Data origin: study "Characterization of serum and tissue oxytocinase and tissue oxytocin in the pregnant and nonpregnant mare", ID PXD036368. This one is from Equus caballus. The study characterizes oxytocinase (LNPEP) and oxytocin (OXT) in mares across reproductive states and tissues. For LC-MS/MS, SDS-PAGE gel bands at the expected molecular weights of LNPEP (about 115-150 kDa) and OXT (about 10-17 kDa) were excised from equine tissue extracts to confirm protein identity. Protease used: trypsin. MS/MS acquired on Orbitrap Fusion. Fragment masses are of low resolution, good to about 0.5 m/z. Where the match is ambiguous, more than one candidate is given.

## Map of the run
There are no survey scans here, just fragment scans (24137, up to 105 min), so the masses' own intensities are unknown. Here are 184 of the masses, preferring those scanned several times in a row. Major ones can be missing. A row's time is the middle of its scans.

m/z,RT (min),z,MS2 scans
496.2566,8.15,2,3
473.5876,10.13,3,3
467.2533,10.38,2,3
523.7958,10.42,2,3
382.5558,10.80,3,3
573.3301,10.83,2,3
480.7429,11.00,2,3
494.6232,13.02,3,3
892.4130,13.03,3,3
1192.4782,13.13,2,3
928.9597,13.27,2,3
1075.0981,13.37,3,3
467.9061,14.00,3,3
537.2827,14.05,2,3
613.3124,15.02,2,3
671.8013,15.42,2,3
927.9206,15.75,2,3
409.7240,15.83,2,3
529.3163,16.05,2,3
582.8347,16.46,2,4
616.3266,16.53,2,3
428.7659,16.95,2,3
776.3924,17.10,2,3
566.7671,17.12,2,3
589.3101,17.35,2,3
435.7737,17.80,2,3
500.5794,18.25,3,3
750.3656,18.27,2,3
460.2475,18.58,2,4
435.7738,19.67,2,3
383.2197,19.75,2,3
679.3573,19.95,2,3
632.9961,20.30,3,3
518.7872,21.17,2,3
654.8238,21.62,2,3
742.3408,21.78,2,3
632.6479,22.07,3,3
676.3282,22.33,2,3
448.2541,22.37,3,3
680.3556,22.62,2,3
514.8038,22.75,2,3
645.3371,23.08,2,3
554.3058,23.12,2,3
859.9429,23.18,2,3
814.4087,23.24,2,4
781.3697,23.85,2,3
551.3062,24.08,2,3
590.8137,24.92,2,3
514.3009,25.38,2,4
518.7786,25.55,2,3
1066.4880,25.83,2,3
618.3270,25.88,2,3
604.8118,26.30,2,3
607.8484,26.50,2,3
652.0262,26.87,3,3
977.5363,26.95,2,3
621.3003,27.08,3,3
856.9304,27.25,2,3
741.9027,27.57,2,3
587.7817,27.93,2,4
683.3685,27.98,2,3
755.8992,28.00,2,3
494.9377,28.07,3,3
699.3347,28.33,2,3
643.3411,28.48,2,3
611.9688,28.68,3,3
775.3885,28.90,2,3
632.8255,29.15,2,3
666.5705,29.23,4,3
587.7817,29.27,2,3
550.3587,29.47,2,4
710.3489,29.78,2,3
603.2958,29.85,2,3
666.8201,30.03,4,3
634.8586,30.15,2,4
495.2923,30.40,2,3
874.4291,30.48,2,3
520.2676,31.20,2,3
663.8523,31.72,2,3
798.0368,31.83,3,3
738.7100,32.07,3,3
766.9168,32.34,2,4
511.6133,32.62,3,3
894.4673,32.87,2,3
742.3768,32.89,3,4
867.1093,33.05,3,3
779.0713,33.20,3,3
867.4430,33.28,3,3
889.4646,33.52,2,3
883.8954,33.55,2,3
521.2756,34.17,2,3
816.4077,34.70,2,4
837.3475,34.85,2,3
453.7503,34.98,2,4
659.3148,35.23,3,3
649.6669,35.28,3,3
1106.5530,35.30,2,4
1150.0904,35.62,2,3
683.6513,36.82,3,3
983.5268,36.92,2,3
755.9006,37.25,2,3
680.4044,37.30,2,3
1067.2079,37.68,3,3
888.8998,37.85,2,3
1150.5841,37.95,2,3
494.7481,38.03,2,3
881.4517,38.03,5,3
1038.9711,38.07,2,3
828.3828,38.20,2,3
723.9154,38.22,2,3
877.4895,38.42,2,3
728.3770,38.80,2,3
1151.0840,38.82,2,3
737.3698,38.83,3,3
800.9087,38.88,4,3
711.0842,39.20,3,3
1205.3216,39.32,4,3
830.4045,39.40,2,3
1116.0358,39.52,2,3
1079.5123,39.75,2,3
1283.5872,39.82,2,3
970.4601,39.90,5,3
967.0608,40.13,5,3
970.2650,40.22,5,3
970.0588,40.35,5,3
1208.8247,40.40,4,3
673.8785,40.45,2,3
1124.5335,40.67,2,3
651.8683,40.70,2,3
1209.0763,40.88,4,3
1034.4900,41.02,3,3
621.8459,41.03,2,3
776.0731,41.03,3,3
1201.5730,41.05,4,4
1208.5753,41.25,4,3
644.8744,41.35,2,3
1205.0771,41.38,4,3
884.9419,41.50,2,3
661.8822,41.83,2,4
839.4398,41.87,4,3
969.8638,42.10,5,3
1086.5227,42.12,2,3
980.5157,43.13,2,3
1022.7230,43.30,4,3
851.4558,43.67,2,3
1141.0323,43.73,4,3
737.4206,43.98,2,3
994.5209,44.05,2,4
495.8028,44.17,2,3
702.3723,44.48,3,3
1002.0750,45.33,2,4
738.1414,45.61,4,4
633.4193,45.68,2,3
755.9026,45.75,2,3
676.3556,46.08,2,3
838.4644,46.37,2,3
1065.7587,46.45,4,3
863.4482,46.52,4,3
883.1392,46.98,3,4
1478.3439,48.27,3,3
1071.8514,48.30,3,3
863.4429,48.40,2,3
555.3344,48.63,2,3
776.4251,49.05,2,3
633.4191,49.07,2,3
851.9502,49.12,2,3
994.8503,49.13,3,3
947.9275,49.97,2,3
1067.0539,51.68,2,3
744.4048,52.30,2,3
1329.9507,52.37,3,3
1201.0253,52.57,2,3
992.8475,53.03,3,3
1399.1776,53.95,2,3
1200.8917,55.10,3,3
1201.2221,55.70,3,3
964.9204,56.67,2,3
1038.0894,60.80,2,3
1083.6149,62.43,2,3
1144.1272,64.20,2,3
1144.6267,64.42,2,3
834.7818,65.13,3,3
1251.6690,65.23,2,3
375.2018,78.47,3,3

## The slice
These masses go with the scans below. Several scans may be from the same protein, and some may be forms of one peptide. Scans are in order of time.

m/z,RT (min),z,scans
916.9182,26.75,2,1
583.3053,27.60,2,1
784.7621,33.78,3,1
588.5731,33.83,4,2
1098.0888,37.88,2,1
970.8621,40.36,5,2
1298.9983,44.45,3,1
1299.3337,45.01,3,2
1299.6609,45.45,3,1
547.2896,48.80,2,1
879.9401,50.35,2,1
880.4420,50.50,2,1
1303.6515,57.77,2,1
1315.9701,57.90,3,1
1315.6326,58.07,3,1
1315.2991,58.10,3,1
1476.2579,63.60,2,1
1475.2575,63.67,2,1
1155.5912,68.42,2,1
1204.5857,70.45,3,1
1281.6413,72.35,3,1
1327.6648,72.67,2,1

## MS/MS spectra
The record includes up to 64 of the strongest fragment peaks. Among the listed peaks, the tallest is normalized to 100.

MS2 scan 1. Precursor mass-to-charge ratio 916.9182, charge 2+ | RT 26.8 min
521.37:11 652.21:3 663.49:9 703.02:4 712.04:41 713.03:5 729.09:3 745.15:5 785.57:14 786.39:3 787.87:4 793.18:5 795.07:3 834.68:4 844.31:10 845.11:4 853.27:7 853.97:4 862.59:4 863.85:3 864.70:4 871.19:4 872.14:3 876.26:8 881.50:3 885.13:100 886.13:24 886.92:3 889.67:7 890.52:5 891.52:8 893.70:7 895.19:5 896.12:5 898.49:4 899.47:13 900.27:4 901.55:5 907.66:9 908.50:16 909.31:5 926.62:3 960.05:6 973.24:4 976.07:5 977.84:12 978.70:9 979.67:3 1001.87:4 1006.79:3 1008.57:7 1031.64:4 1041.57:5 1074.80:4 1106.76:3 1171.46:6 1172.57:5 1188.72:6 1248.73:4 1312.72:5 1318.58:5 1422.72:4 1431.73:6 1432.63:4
First choice: KGTDIM[Oxidation]YTGTLDC[Carbamidomethyl]WR - 80%; else none of these - 20%
From: ADP/ATP translocase (SLC25A5, K9KEM4), if the peptide is right
Ions assigned: 521.37 y3 | 907.66 y7 | 1008.57 y8 | 1431.73 y11 | 1171.46 y9 | 1318.58 y10 | 1312.72 b12 | 1172.57 y9 isotope | 1432.63 y11 isotope | 926.62 b8

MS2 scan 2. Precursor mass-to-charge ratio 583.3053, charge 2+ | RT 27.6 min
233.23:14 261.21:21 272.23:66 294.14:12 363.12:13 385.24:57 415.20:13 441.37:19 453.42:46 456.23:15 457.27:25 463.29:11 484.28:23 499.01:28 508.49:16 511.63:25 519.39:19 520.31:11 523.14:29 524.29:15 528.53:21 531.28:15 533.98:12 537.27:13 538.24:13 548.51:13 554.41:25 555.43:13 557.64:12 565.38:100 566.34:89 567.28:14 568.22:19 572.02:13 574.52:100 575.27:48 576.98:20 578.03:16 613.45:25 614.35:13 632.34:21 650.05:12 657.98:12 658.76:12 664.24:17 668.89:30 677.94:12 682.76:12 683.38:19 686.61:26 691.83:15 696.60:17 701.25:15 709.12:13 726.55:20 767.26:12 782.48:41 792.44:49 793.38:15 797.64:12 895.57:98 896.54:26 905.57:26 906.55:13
First choice: FLIC[Carbamidomethyl]TDVAAR - 50%; else none of these - 50%
From: ATP-dependent RNA helicase (DDX1, A0A5F5PUY6), if the peptide is right
Ions assigned: 574.52 p-H2O^2 | 792.44 y7 | 575.27 p-NH3^2 | 453.42 y8^2 | 905.57 y8 | 632.34 y6 | 261.21 b2 | 531.28 y5 | 793.38 y7 isotope | 233.23 a2 | 906.55 y8 isotope

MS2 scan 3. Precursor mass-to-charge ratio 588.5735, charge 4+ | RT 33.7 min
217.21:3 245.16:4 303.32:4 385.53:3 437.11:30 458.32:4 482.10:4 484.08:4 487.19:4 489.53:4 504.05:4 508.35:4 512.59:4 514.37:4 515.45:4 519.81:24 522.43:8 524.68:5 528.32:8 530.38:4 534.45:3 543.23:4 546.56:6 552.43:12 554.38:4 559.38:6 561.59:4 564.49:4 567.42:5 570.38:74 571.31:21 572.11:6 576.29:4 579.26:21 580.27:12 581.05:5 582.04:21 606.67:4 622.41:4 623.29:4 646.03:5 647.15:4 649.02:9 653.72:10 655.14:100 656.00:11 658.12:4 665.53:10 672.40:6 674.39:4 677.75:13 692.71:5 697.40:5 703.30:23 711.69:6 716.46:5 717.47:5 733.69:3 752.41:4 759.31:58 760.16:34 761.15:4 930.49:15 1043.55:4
First choice: PFLELDTNLPADRVPAGLEKR - 99%
From: D-dopachrome decarboxylase (DDT, F6VPI8)
Ions assigned: 655.14 y12^2 | 570.38 y10^2 or b10^2 | 437.11 y12^3 | 703.30 y19^3 | 930.49 b8 | 665.53 y18^3 | 528.32 y4-NH3 | 522.43 b9^2 | 245.16 b2 | 1043.55 b9 | 303.32 y2 | 487.19 b4

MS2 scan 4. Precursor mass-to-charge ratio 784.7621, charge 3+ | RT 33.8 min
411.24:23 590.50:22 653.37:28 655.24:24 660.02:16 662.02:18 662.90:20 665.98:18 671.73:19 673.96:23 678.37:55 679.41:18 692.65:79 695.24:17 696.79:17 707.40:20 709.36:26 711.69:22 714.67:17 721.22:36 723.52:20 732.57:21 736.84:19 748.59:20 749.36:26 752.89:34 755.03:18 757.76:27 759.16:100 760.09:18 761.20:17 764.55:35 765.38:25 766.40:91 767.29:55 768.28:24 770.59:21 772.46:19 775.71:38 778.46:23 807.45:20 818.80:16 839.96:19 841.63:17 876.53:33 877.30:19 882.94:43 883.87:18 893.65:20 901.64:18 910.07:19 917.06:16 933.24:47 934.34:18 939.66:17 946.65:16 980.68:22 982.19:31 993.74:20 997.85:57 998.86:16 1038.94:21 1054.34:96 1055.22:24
First choice: PFLELDTNLPADRVPAGLEKR via the M+1 peak - 99%
From: D-dopachrome decarboxylase (DDT, F6VPI8)
Ions assigned: 1054.34 y19^2 | 997.85 y18^2 | 933.24 y17^2 | 876.53 y16^2 | 711.69 y13^2 | 770.59 y7 | 839.96 b15^2

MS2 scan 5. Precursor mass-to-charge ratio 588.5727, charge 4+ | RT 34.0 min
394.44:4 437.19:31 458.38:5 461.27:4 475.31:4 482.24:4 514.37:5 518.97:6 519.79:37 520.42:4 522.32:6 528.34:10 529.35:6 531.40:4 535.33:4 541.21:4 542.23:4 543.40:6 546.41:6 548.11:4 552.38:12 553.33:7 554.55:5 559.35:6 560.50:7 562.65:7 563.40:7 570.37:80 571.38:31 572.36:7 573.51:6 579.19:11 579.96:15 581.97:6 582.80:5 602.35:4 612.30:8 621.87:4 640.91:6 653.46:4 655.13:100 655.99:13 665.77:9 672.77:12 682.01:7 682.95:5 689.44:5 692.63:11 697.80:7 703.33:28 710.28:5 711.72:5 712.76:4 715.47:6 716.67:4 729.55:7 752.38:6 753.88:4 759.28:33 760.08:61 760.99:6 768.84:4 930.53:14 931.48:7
Same precursor as scan 3 and at about the same time. The peaks in common include scan 3's b8, y12^2, y12^3, y18^3 and y19^3.
First choice: PFLELDTNLPADRVPAGLEKR - 95%
From: D-dopachrome decarboxylase (DDT, F6VPI8)
Ions assigned: 655.13 y12^2 | 437.19 y12^3 | 703.33 y19^3 | 930.53 b8 | 528.34 y4-NH3 | 665.77 y18^3 | 931.48 b8 isotope | 715.47 b6 | 602.35 y5

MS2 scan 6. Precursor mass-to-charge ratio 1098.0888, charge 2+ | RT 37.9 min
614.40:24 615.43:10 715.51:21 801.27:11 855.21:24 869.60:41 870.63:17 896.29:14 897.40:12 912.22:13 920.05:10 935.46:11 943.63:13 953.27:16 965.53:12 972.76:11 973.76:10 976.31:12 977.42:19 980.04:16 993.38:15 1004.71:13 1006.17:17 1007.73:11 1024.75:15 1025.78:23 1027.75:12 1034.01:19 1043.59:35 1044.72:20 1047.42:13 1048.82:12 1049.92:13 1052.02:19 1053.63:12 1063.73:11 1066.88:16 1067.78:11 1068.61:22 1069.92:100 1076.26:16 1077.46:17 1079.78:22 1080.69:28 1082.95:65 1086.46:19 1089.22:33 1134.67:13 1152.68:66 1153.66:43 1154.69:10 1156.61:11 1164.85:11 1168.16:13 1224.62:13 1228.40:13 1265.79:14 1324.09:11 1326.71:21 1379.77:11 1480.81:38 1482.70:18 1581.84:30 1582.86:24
First choice: PFLELDTNLPADRVPAGLEK - 99%
From: D-dopachrome decarboxylase (DDT, F6VPI8)
Ions assigned: 1152.68 y11 | 1153.66 y11 isotope | 869.60 y8 | 1480.81 y14 | 1043.59 b9 | 1089.22 p-H2O^2 | 1581.84 b14 | 855.21 y16^2 | 614.40 y6 | 1582.86 b14 isotope | 715.51 b6 | 1326.71 b12 | 1044.72 b9 isotope | 1482.70 b13 | 870.63 y8 isotope | 1265.79 y12 | 1134.67 y11-H2O | 976.31 y18^2 | 1379.77 y13 | 615.43 y6 isotope

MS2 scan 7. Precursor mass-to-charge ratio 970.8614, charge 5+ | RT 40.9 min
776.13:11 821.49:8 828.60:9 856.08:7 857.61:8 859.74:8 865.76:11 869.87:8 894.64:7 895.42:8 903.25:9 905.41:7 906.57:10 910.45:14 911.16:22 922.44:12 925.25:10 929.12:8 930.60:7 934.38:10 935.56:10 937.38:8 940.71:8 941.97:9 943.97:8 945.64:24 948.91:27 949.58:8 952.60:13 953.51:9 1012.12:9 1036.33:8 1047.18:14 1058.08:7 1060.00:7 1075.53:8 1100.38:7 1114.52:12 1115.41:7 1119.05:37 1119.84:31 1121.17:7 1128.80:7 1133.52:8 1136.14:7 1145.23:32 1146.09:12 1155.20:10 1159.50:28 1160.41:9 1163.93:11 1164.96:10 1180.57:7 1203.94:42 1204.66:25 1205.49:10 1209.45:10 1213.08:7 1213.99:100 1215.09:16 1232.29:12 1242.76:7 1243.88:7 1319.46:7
First choice: none found

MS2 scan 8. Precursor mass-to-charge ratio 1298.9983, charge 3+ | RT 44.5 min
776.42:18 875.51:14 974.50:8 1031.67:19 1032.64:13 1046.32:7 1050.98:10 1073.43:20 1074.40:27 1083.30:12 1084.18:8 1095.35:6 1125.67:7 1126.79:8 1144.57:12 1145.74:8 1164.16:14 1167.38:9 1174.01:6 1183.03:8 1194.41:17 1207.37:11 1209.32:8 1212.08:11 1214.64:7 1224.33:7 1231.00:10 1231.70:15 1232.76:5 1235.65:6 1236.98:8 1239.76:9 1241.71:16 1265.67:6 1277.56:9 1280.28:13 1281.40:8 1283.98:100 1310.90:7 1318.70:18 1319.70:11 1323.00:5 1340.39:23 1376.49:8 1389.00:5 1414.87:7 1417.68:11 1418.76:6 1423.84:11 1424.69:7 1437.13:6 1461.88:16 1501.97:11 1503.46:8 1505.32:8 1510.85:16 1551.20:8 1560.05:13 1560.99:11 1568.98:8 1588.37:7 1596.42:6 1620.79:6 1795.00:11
First choice: VNATLRP[Oxidation]GLAMAVNGSPEPC[Carbamidomethyl]AQ[Deamidated]LLVSSIGVVGTAEENR - 55%; else VNATLRPGLAM[Oxidation]AVNGSPEPC[Carbamidomethyl]AQ[Deamidated]LLVSSIGVVGTAEENR - 20%; else VNATLRPGLAM[Oxidation]AVN[Deamidated]GSPEPC[Carbamidomethyl]AQLLVSSIGVVGTAEENR - 10%; else none of these - 15%
Localization is not certain.
From: D-dopachrome decarboxylase (DDT, F6VPI8)
Ions assigned (best match): 1283.98 y25-H2O^2 | 1031.67 y10 | 776.42 y7 | 1318.70 y13 | 1510.85 b30^2 | 1231.70 y12 | 875.51 y8 | 1164.16 y22^2 | 1032.64 y10 isotope | 1280.28 b25-H2O^2 | 1144.57 y11 | 1319.70 y13 isotope | 1795.00 b18 | 1423.84 b28-H2O^2 | 1501.97 b30-H2O^2 | 1417.68 y14 | 1050.98 y20^2 | 1239.76 b24^2 | 1145.74 y11 isotope | 1183.03 b23^2 | 1568.98 b16 | 974.50 y9 | 1376.49 b27^2 | 1310.90 b13 | 1214.64 y12-NH3 | 1418.76 y14 isotope | 1620.79 y32^2 | 1232.76 y12 isotope

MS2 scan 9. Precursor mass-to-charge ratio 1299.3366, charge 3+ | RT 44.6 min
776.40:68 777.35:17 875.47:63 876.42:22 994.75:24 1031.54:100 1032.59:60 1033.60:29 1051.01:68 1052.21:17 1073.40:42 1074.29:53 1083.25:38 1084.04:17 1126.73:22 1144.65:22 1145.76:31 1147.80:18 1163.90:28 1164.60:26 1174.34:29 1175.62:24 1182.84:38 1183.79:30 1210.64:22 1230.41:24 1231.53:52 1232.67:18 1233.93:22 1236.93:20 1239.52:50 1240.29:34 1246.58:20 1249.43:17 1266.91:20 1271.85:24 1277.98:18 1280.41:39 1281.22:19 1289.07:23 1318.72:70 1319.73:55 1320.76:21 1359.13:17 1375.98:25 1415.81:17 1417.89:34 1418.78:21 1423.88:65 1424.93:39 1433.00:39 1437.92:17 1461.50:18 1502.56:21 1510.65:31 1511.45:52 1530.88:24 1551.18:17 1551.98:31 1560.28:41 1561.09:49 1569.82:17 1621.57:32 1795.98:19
First choice: VNATLRPGLAM[Oxidation]AVN[Deamidated]GSPEPC[Carbamidomethyl]AQLLVSSIGVVGTAEENR via the M+1 peak - 50%; else VN[Deamidated]ATLRPGLAM[Oxidation]AVNGSPEPC[Carbamidomethyl]AQLLVSSIGVVGTAEENR via the M+1 peak - 15%; else VNATLRP[Oxidation]GLAMAVNGSPEPC[Carbamidomethyl]AQLLVSSIGVVGTAEENR via the M+2 peak - 10%; else none of these - 25%
From: D-dopachrome decarboxylase (DDT, F6VPI8), if the peptide is right
Ions assigned (best match): 1031.54 y10 | 1318.72 y13 | 776.40 y7 | 1051.01 y20^2 | 1423.88 b28-H2O^2 | 875.47 y8 | 1032.59 y10 isotope | 1319.73 y13 isotope | 1231.53 y12 | 1239.52 b24^2 | 1560.28 b31^2 | 1433.00 b28^2 | 1417.89 y14 | 1510.65 b30^2 | 1174.34 b23-H2O^2 | 1163.90 y22^2 | 1530.88 y15 | 1289.07 b25^2 | 876.42 y8 isotope | 1144.65 y11 | 1126.73 b22^2 | 1418.78 y14 isotope | 1795.98 b18 | 1232.67 y12 isotope | 1461.50 b29^2 | 1569.82 b16 | 777.35 y7 isotope

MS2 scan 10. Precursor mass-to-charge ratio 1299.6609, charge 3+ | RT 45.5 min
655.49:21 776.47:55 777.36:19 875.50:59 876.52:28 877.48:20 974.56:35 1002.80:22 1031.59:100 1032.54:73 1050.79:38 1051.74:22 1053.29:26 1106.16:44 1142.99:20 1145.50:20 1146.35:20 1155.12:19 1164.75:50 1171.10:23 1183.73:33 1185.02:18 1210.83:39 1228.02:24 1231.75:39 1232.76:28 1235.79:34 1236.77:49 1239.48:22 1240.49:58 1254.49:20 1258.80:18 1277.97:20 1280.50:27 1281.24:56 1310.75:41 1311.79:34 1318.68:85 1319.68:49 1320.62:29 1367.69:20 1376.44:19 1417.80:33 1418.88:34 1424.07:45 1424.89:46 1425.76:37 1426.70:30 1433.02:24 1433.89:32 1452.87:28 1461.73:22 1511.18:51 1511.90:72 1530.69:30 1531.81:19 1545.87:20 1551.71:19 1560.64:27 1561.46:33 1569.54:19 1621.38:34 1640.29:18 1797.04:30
First choice: VNATLRPGLAM[Oxidation]AVN[Deamidated]GSPEPC[Carbamidomethyl]AQLLVSSIGVVGTAEENR via the M+2 peak - 80%; else VN[Deamidated]ATLRPGLAM[Oxidation]AVNGSPEPC[Carbamidomethyl]AQLLVSSIGVVGTAEENR via the M+2 peak - 10%; else none of these - 10%
From: D-dopachrome decarboxylase (DDT, F6VPI8)
Ions assigned (best match): 1031.59 y10 | 1318.68 y13 | 1032.54 y10 isotope | 875.50 y8 | 776.47 y7 | 1511.18 b30^2 | 1319.68 y13 isotope | 1310.75 b13 | 1231.75 y12 | 1050.79 y20^2 | 974.56 y9 | 1311.79 b13 isotope | 1418.88 y14 isotope | 1235.79 y24^2 | 1417.80 y14 | 1797.04 y35-H2O^2 | 876.52 y8 isotope | 1232.76 y12 isotope | 1560.64 b31^2 | 1228.02 y36^3 | 1433.02 b28^2 | 1461.73 b29^2 | 655.49 b6 | 777.36 y7 isotope | 1376.44 b27^2

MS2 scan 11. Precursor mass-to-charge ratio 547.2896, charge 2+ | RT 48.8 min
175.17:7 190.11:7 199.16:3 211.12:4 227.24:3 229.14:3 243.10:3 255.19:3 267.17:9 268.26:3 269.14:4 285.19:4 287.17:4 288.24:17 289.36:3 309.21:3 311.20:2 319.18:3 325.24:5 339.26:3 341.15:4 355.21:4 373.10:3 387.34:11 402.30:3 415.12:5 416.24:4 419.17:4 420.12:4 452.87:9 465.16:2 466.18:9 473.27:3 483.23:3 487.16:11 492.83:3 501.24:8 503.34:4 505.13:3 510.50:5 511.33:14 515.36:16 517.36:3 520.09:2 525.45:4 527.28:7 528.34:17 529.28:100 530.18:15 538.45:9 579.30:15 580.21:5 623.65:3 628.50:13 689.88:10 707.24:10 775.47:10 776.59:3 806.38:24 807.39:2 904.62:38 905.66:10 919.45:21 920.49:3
First choice: [Acetyl]-M[Oxidation]EFLQVLR - 99%
From: NADH dehydrogenase [ubiquinone] 1 alpha subcomplex subunit 12 (NDUFA12, F6UTA5)
Ions assigned: 904.62 y7 | 806.38 b6 | 919.45 b7 | 288.24 y2 | 515.36 y4 | 579.30 b4 | 628.50 y5 | 387.34 y3 | 707.24 b5 | 905.66 y7 isotope | 775.47 y6 | 466.18 b3 | 538.45 p-H2O^2 | 452.87 y7^2 | 190.11 b1 | 175.17 y1 | 580.21 b4 isotope | 319.18 b2 | 776.59 y6 isotope | 920.49 b7 isotope | 807.39 b6 isotope

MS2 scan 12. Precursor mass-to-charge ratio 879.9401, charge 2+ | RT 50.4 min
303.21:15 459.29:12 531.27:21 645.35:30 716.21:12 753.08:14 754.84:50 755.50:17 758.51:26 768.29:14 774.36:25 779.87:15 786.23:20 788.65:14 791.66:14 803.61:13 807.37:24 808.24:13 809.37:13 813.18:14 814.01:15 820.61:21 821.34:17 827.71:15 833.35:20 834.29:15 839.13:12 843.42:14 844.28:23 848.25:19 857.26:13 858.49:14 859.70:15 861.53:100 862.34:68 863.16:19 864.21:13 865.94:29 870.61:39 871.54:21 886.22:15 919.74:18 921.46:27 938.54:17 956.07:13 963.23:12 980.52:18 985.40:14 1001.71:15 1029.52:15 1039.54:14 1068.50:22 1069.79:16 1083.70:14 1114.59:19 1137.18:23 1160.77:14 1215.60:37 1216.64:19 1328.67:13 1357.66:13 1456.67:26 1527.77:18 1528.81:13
First choice: TSLELFM[Oxidation]YLNEVAGR - 99%
From: Argininosuccinate synthase (ASS1, A0A3Q2HRU5)
Ions assigned: 870.61 p-H2O^2 | 1215.60 y10 | 645.35 y6 | 921.46 y8 | 758.51 y7 | 1456.67 b12 | 1068.50 y9 | 531.27 y5 | 1114.59 b9 | 1216.64 y10 isotope | 1527.77 b13 | 303.21 y3 | 1328.67 y11 | 1357.66 b11 | 1528.81 b13 isotope

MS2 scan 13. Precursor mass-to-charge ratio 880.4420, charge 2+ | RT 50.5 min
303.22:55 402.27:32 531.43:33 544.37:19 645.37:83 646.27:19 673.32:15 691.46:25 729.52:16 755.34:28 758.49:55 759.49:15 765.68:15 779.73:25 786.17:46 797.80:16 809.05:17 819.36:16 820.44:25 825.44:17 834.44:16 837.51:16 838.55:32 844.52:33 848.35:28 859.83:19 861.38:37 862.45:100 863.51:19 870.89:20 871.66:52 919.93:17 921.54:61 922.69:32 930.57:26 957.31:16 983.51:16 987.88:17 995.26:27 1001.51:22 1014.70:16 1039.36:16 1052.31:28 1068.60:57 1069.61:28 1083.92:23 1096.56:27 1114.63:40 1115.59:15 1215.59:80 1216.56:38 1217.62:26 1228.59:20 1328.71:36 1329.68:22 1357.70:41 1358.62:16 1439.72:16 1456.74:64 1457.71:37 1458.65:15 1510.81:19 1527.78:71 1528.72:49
First choice: TSLELFM[Oxidation]YLNEVAGR via the M+1 peak - 99%
From: Argininosuccinate synthase (ASS1, A0A3Q2HRU5)
Ions assigned: 645.37 y6 | 1215.59 y10 | 1527.78 b13 | 1456.74 b12 | 921.54 y8 | 1068.60 y9 | 303.22 y3 | 758.49 y7 | 1528.72 b13 isotope | 786.17 y13^2 | 1357.70 b11 | 1114.63 b9 | 1216.56 y10 isotope | 1457.71 y12 | 1328.71 y11 | 531.43 y5 | 922.69 y8 isotope | 838.55 b7 | 402.27 y4 | 1069.61 y9 isotope | 1096.56 b9-H2O | 691.46 b6 | 820.44 b7-H2O | 1001.51 b8 | 1329.68 y11 isotope | 1228.59 b10 | 870.89 p-H2O^2 | 544.37 b5 | 646.27 y6 isotope | 1510.81 b13-NH3 | 729.52 y12^2 | 983.51 b8-H2O | 1358.62 b11 isotope | 1439.72 b12-NH3 or y12-H2O | 759.49 y7 isotope | 1458.65 y12 isotope | 673.32 b6-H2O | 1115.59 b9 isotope

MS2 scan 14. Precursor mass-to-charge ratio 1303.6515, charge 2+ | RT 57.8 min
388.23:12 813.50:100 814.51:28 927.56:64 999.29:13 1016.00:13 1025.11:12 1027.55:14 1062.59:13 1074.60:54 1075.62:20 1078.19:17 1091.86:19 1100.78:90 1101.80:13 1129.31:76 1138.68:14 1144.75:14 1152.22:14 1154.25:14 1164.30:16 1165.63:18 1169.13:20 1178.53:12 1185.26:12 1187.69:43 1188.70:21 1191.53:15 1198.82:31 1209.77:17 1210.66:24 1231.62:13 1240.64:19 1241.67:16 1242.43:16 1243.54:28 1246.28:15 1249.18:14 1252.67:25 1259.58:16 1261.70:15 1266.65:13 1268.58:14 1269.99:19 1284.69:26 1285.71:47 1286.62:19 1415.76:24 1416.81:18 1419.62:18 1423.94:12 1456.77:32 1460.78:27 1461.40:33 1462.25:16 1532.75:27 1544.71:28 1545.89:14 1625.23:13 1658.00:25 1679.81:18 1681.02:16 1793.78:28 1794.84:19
First choice: DAYGPPSNFLEIDIFNPQTVGVGR - 99%
From: Sorting nexin 12 (SNX12, A0A9L0QYN9)
Ions assigned: 813.50 y8 | 1100.78 y20^2 | 1129.31 y21^2 | 927.56 y9 | 1074.60 y10 | 1285.71 y12-NH3 | 1187.69 y11 | 1793.78 b16 | 1544.71 y14 | 814.51 y8 isotope | 1532.75 b14 | 1284.69 y12-H2O | 1658.00 y15 | 1210.66 y22^2 | 1415.76 y13 | 1188.70 y11 isotope | 1075.62 y10 isotope | 1794.84 b16 isotope | 1416.81 y13 isotope | 1679.81 b15 | 1419.62 b13 | 1246.28 y23^2 | 1191.53 b11 | 1545.89 y14 isotope | 1062.59 b10 | 388.23 y4

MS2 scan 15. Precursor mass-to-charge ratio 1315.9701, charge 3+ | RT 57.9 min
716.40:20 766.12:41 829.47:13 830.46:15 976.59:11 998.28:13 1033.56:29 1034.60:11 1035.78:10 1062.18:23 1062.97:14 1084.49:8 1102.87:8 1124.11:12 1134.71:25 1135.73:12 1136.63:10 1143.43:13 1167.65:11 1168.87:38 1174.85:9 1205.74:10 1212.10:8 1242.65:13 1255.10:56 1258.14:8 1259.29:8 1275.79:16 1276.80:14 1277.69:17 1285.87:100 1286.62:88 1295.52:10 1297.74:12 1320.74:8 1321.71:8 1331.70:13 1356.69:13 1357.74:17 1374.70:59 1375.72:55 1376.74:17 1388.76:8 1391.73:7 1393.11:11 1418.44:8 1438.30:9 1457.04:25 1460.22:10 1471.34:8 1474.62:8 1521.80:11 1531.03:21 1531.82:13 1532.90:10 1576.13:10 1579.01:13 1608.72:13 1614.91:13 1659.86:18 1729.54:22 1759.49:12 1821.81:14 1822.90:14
First choice: ESPLSLYNEELVSM[Oxidation]NVQGDYEPLDATGFININSLR via the M+2 peak - 98%
From: Argininosuccinate synthase (ASS1, A0A3Q2HRU5)
Ions assigned: 1285.87 y23^2 | 1374.70 b12 | 1375.72 b12 isotope | 766.12 y14^2 | 1168.87 y21^2 | 1033.56 y9 | 1134.71 y10 | 1062.18 y19^2 | 716.40 y6 | 1659.86 y15 | 1357.74 b12-NH3 | 830.46 y15^2 | 1822.90 y16 | 1821.81 b16 | 1608.72 b14 | 1614.91 b29^2 | 829.47 y7 | 998.28 y18^2 | 1356.69 b12-H2O | 1759.49 y31^2 | 1135.73 y10 isotope | 1034.60 y9 isotope | 976.59 y8 | 1205.74 y11 | 1320.74 y12 | 1321.71 y12 isotope | 1391.73 y25^2

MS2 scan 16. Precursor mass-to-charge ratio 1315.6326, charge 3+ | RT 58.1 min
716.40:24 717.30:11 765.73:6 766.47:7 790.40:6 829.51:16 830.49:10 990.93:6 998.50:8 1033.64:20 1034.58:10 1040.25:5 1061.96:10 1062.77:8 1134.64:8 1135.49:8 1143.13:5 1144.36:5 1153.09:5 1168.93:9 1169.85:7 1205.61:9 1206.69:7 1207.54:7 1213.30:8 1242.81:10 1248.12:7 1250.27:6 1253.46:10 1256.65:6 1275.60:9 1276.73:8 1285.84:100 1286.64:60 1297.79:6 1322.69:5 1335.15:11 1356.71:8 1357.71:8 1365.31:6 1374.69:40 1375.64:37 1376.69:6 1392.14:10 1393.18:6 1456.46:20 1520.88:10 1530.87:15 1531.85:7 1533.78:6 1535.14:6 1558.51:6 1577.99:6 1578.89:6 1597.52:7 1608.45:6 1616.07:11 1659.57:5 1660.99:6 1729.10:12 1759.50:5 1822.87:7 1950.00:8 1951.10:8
First choice: ESPLSLYNEELVSM[Oxidation]NVQGDYEPLDATGFININSLR via the M+1 peak - 55%; else ESPLSLYNEELVSM[Oxidation]N[Deamidated]VQGDYEPLDATGFININSLR - 20%; else none of these - 25%
The extra dalton could be deamidation or an isotope peak.
From: Argininosuccinate synthase (ASS1, A0A3Q2HRU5), if the peptide is right
Ions assigned (best match): 1285.84 y23^2 | 1374.69 b12 | 1375.64 b12 isotope | 716.40 y6 | 1033.64 y9 | 1456.46 y26^2 or b26^2 | 829.51 y7 | 1530.87 y14 | 1335.15 y24^2 | 717.30 y6 isotope | 1061.96 y19^2 or b19^2 | 1520.88 y27^2 | 1392.14 y25^2 | 830.49 y7 isotope | 1034.58 y9 isotope | 1205.61 y11 | 1275.60 b11 | 1168.93 y21^2 | 1276.73 b11 isotope | 1357.71 b12-NH3 | 1950.00 b17 | 1356.71 b12-H2O | 1134.64 y10 | 1951.10 b17 isotope | 1531.85 y14 isotope | 1207.54 b21^2 | 1206.69 y11 isotope | 1822.87 y16 | 1577.99 y28^2 | 790.40 b7 | 1759.50 y31^2 | 1659.57 y29^2 | 1143.13 b20^2

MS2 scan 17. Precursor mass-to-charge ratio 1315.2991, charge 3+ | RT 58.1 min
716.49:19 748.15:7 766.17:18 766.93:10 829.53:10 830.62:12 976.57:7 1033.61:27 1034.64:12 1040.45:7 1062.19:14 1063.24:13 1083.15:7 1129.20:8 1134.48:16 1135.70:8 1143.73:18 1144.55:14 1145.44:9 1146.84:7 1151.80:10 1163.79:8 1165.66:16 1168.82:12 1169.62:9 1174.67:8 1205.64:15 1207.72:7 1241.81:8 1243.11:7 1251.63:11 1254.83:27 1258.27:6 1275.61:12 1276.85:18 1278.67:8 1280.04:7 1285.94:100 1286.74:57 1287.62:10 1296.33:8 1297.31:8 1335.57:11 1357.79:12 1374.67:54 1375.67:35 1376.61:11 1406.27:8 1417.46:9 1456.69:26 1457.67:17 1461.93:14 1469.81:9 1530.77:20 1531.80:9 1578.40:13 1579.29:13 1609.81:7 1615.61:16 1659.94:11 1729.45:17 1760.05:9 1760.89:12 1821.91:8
First choice: ESPLSLYNEELVSM[Oxidation]NVQGDYEPLDATGFININSLR - 90%
From: Argininosuccinate synthase (ASS1, A0A3Q2HRU5)
Ions assigned: 1285.94 y23^2 | 1374.67 b12 | 1375.67 b12 isotope | 1033.61 y9 | 1530.77 y14 | 716.49 y6 | 1276.85 y23-H2O^2 | 766.17 y14^2 | 1205.64 y11 | 1062.19 y19^2 | 1168.82 y21^2 | 1034.64 y9 isotope | 830.62 y15^2 | 1275.61 b11 | 1659.94 y15 | 1335.57 y24^2 | 829.53 y7 | 1531.80 y14 isotope | 1821.91 b16 | 976.57 y8 | 1207.72 b21^2

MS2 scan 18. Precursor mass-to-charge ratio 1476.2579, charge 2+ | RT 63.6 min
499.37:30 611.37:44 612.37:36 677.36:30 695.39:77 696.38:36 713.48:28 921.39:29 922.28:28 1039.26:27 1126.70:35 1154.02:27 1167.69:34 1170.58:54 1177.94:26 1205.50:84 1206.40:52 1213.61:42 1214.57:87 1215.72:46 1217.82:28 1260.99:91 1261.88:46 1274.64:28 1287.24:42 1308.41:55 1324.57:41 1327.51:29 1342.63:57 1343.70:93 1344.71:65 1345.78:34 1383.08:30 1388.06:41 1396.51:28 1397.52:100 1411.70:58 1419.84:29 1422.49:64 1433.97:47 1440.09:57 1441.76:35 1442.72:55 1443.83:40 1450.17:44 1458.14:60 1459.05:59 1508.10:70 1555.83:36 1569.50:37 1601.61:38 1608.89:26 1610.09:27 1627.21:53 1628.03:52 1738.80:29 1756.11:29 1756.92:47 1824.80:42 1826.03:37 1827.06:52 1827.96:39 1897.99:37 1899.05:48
First choice: TGPAATTLPDGAAAEALVESSEVTVIGFFK via the M+2 peak - 90%
From: Protein disulfide-isomerase (P4HB, A0A9L0RNA6)
Ions assigned: 695.39 b8-H2O | 1342.63 y12 | 611.37 y5 | 1213.61 y11 | 1324.57 b15 | 696.38 b8-H2O isotope | 1126.70 y10 | 1441.76 y13 | 499.37 b6 | 1396.51 y28^2 | 713.48 b8 | 1039.26 y9 | 1608.89 y15-NH3

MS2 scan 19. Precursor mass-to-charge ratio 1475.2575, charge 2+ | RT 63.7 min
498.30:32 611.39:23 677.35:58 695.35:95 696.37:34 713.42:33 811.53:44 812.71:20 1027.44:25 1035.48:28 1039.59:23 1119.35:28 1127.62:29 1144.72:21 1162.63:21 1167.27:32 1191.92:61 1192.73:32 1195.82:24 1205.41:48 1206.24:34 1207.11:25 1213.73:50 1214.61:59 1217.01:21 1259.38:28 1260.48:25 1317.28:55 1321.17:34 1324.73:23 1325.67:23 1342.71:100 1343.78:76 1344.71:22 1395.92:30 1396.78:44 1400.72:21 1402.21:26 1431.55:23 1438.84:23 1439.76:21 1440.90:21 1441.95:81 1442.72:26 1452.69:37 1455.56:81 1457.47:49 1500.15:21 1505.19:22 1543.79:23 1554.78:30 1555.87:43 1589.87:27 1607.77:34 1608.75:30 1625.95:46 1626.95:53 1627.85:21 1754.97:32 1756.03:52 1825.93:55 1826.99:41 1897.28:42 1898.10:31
First choice: TGPAATTLPDGAAAEALVESSEVTVIGFFK - 90%
From: Protein disulfide-isomerase (P4HB, A0A9L0RNA6)
Ions assigned: 1342.71 y12 | 695.35 b8-H2O | 1441.95 y13 | 1343.78 y12 isotope | 1825.93 y17 | 1626.95 y15 isotope | 1213.73 y11 | 1625.95 y15 | 811.53 y7 | 1897.28 y18 | 1826.99 y17 isotope | 1607.77 b18 | 696.37 b8-H2O isotope | 713.42 b8 | 498.30 y4 | 1754.97 y16 | 1898.10 y18 isotope | 1608.75 b18 isotope | 1395.92 b16 | 1554.78 y14 | 1119.35 y22^2 | 1035.48 b12-H2O | 1589.87 b18-H2O | 1195.82 b14 or y11-H2O | 1325.67 y12-NH3 | 1324.73 b15 | 1039.59 y9 | 611.39 y5 | 812.71 y7 isotope

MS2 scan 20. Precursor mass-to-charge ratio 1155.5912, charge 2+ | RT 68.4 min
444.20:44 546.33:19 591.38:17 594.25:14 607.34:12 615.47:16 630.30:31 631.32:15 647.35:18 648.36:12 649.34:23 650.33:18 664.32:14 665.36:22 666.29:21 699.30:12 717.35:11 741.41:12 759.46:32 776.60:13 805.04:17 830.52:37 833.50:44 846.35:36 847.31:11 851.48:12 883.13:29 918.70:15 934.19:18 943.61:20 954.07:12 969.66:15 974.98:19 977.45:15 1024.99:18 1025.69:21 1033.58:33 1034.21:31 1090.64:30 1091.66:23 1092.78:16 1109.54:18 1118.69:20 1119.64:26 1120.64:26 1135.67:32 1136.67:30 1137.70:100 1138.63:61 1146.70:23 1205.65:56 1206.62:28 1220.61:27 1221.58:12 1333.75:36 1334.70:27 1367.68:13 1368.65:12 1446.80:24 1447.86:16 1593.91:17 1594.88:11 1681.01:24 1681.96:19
First choice: [Acetyl]-SDQAWSFLKDFLAGGVAAAVSK - 99%
From: a variant or close relative of ADP/ATP translocase (SLC25A5, K9KEM4)
Ions assigned: 1205.65 y13 | 444.20 b4 | 833.50 b15^2 | 830.52 y10 | 1333.75 y14 | 846.35 b7-H2O | 1033.58 y20^2 | 759.46 y9 | 630.30 b5 | 1090.64 y12 | 883.13 b16^2 | 1206.62 y13 isotope | 1220.61 b10 | 1334.70 y14 isotope | 1446.80 y15 | 1681.01 y17 | 1146.70 p-H2O^2 | 1091.66 y12 isotope | 943.61 y11 | 1681.96 y17 isotope | 546.33 y6 | 934.19 y18^2 | 805.04 b14^2 | 1593.91 y16 | 1447.86 y15 isotope | 918.70 b17^2 | 969.66 y19^2 | 631.32 b5 isotope | 977.45 b8 | 1367.68 b11 | 776.60 b13^2 | 699.30 b6-H2O | 954.07 b18^2 | 741.41 y9-H2O | 1221.58 b10 isotope | 1368.65 b11 isotope | 717.35 b6 | 1594.88 y16 isotope

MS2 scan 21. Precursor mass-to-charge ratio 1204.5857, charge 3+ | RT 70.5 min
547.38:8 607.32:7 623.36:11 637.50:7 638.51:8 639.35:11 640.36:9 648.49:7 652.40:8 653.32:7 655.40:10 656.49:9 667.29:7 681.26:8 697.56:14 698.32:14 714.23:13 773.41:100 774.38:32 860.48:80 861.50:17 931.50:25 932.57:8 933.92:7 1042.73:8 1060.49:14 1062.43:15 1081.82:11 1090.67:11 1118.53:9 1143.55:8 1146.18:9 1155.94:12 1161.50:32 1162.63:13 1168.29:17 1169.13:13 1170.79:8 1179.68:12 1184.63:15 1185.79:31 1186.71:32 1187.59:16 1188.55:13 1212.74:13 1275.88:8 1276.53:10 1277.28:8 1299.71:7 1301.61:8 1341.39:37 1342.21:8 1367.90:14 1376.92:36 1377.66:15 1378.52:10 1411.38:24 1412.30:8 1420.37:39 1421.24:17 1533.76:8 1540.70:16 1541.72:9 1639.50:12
First choice: SLSEEC[Carbamidomethyl]QEVVDTYGSSILSLLLQEASPELVC[Carbamidomethyl]R - 90%
From: Prosaposin (PSAP, F6YQM5)
Ions assigned: 773.41 y6 | 860.48 y7 | 1420.37 b26^2 | 1341.39 b24^2 | 1376.92 b25^2 | 774.38 y6 isotope | 1161.50 b10 | 931.50 y8 | 1411.38 b26-H2O^2 | 861.50 y7 isotope | 1540.70 b13 | 1377.66 b12 | 1062.43 b9 | 1060.49 y9 | 1367.90 b25-H2O^2 | 1212.74 b22^2 | 1188.55 y10 | 1162.63 b10 isotope | 1639.50 b30^2 | 1155.94 b21^2 | 1090.67 b20-H2O^2 | 1276.53 b11 | 1378.52 b12 isotope | 1541.72 b13 isotope | 1118.53 y20^2 | 547.38 y4 | 1143.55 b10-H2O | 932.57 y8 isotope | 1275.88 y23^2 | 1301.61 y11 | 933.92 b17-H2O^2

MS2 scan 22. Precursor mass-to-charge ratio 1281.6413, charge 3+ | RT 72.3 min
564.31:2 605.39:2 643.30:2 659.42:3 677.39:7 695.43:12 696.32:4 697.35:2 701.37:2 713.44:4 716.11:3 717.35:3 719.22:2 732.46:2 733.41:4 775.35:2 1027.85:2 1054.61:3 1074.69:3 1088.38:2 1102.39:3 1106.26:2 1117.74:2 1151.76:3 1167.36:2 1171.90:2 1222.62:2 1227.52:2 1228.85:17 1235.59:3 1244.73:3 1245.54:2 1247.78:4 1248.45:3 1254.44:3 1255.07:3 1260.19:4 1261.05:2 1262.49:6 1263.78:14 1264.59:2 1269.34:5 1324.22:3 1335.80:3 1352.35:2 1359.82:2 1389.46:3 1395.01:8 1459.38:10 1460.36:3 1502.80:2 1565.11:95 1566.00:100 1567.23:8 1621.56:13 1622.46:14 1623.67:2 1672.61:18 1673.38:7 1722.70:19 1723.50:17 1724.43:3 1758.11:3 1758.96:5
First choice: TGPAATTLPDGAAAEALVESSEVTVIGFFKDVESDFAK via the M+2 peak - 90%
From: Protein disulfide-isomerase (P4HB, A0A9L0RNA6)
Ions assigned: 1565.11 y30^2 | 1722.70 y33^2 | 1621.56 y31^2 | 695.43 b8-H2O or y12^2 | 713.44 b8 | 1758.11 y34^2 | 1502.80 y13 | 1117.74 y20^2

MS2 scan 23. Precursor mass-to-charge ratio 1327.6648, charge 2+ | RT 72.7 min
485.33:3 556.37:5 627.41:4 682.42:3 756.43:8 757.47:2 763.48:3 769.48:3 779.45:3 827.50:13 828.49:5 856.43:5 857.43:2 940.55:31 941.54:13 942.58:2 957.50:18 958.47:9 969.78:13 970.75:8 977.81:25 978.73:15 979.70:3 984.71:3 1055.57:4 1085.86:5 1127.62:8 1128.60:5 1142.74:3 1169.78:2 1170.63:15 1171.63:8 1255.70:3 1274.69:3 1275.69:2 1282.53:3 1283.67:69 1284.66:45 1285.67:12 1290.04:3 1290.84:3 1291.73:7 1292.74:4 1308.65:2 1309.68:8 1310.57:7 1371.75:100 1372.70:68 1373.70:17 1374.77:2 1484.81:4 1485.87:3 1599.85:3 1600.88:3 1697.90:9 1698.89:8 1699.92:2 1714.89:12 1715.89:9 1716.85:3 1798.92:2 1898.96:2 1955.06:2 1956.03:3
First choice: [Gln->pyro-Glu]-QFLLAAEAIDDIPFGITSSSDVFSK - 99%
From: Protein disulfide-isomerase (P4HB, A0A9L0RNA6)
Ions assigned: 1371.75 y13 | 1283.67 b12 | 1372.70 y13 isotope | 1284.66 b12 isotope | 940.55 b9 | 957.50 y9 | 1170.63 b11 | 941.54 b9 isotope | 827.50 b8 | 1714.89 y16 | 1715.89 y16 isotope | 958.47 y9 isotope | 1697.90 b16 | 1127.62 y11 | 1698.89 b16 isotope | 1171.63 b11 isotope | 756.43 b7 | 1128.60 y11 isotope | 856.43 y8 | 556.37 b5 | 828.49 b8 isotope | 1484.81 y14 | 627.41 b6 | 1055.57 b10 | 1255.70 a12 | 1485.87 y14 isotope | 1599.85 y15 | 769.48 y7 | 682.42 y6 | 1274.69 y12 | 1600.88 y15 isotope | 485.33 b4 | 757.47 b7 isotope | 1798.92 b17 | 1898.96 y18 | 1955.06 b19-H2O | 857.43 y8 isotope | 1275.69 y12 isotope

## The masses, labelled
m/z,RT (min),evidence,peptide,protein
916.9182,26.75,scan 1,KGTDIM[Oxidation]YTGTLDC[Carbamidomethyl]WR (uncertain),"SLC25A5, if the peptide is right"
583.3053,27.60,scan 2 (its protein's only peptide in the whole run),FLIC[Carbamidomethyl]TDVAAR (uncertain),"DDX1, if the peptide is right (rests on one peptide)"
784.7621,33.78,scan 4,PFLELDTNLPADRVPAGLEKR via the M+1 peak,DDT
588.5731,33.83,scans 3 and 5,PFLELDTNLPADRVPAGLEKR,DDT
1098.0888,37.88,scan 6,PFLELDTNLPADRVPAGLEK,DDT
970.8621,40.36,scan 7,no label,-
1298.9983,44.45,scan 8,VNATLRP[Oxidation]GLAMAVNGSPEPC[Carbamidomethyl]AQ[Deamidated]LLVSSIGVVGTAEENR (site uncertain),DDT
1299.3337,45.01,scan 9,VNATLRPGLAM[Oxidation]AVN[Deamidated]GSPEPC[Carbamidomethyl]AQLLVSSIGVVGTAEENR via the M+1 peak (uncertain),"DDT, if the peptide is right"
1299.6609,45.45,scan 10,VNATLRPGLAM[Oxidation]AVN[Deamidated]GSPEPC[Carbamidomethyl]AQLLVSSIGVVGTAEENR via the M+2 peak (uncertain),DDT
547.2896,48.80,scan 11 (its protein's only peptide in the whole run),[Acetyl]-M[Oxidation]EFLQVLR,NDUFA12 (rests on one peptide)
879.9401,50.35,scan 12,TSLELFM[Oxidation]YLNEVAGR,ASS1
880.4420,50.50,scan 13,TSLELFM[Oxidation]YLNEVAGR via the M+1 peak,ASS1
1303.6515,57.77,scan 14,DAYGPPSNFLEIDIFNPQTVGVGR,SNX12
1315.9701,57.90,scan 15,ESPLSLYNEELVSM[Oxidation]NVQGDYEPLDATGFININSLR via the M+2 peak,ASS1
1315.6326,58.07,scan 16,ESPLSLYNEELVSM[Oxidation]NVQGDYEPLDATGFININSLR via the M+1 peak (uncertain),"ASS1, if the peptide is right"
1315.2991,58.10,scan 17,ESPLSLYNEELVSM[Oxidation]NVQGDYEPLDATGFININSLR,ASS1
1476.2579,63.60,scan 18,TGPAATTLPDGAAAEALVESSEVTVIGFFK via the M+2 peak,P4HB
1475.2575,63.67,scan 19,TGPAATTLPDGAAAEALVESSEVTVIGFFK,P4HB
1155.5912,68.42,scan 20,[Acetyl]-SDQAWSFLKDFLAGGVAAAVSK,a variant or close relative of SLC25A5
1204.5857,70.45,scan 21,SLSEEC[Carbamidomethyl]QEVVDTYGSSILSLLLQEASPELVC[Carbamidomethyl]R,PSAP
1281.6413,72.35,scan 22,TGPAATTLPDGAAAEALVESSEVTVIGFFKDVESDFAK via the M+2 peak,P4HB
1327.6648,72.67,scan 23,[Gln->pyro-Glu]-QFLLAAEAIDDIPFGITSSSDVFSK,P4HB

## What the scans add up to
- Scans 3, 4, 5, 6, 8 and 10: 3 peptides of D-dopachrome decarboxylase (DDT, F6VPI8). These scans cover residues 2-22 and 38-75 of its 118 residues. Scan 9 may belong here too.
- Scans 12, 13, 15 and 17: 2 peptides of Argininosuccinate synthase (ASS1, A0A3Q2HRU5). These scans cover residues 324-338 and 442-476 of its 490 residues. Scan 16 may belong here too.
- Scans 18, 19, 22 and 23: 3 peptides of Protein disulfide-isomerase (P4HB, A0A9L0RNA6). These scans cover residues 167-229 of its 542 residues.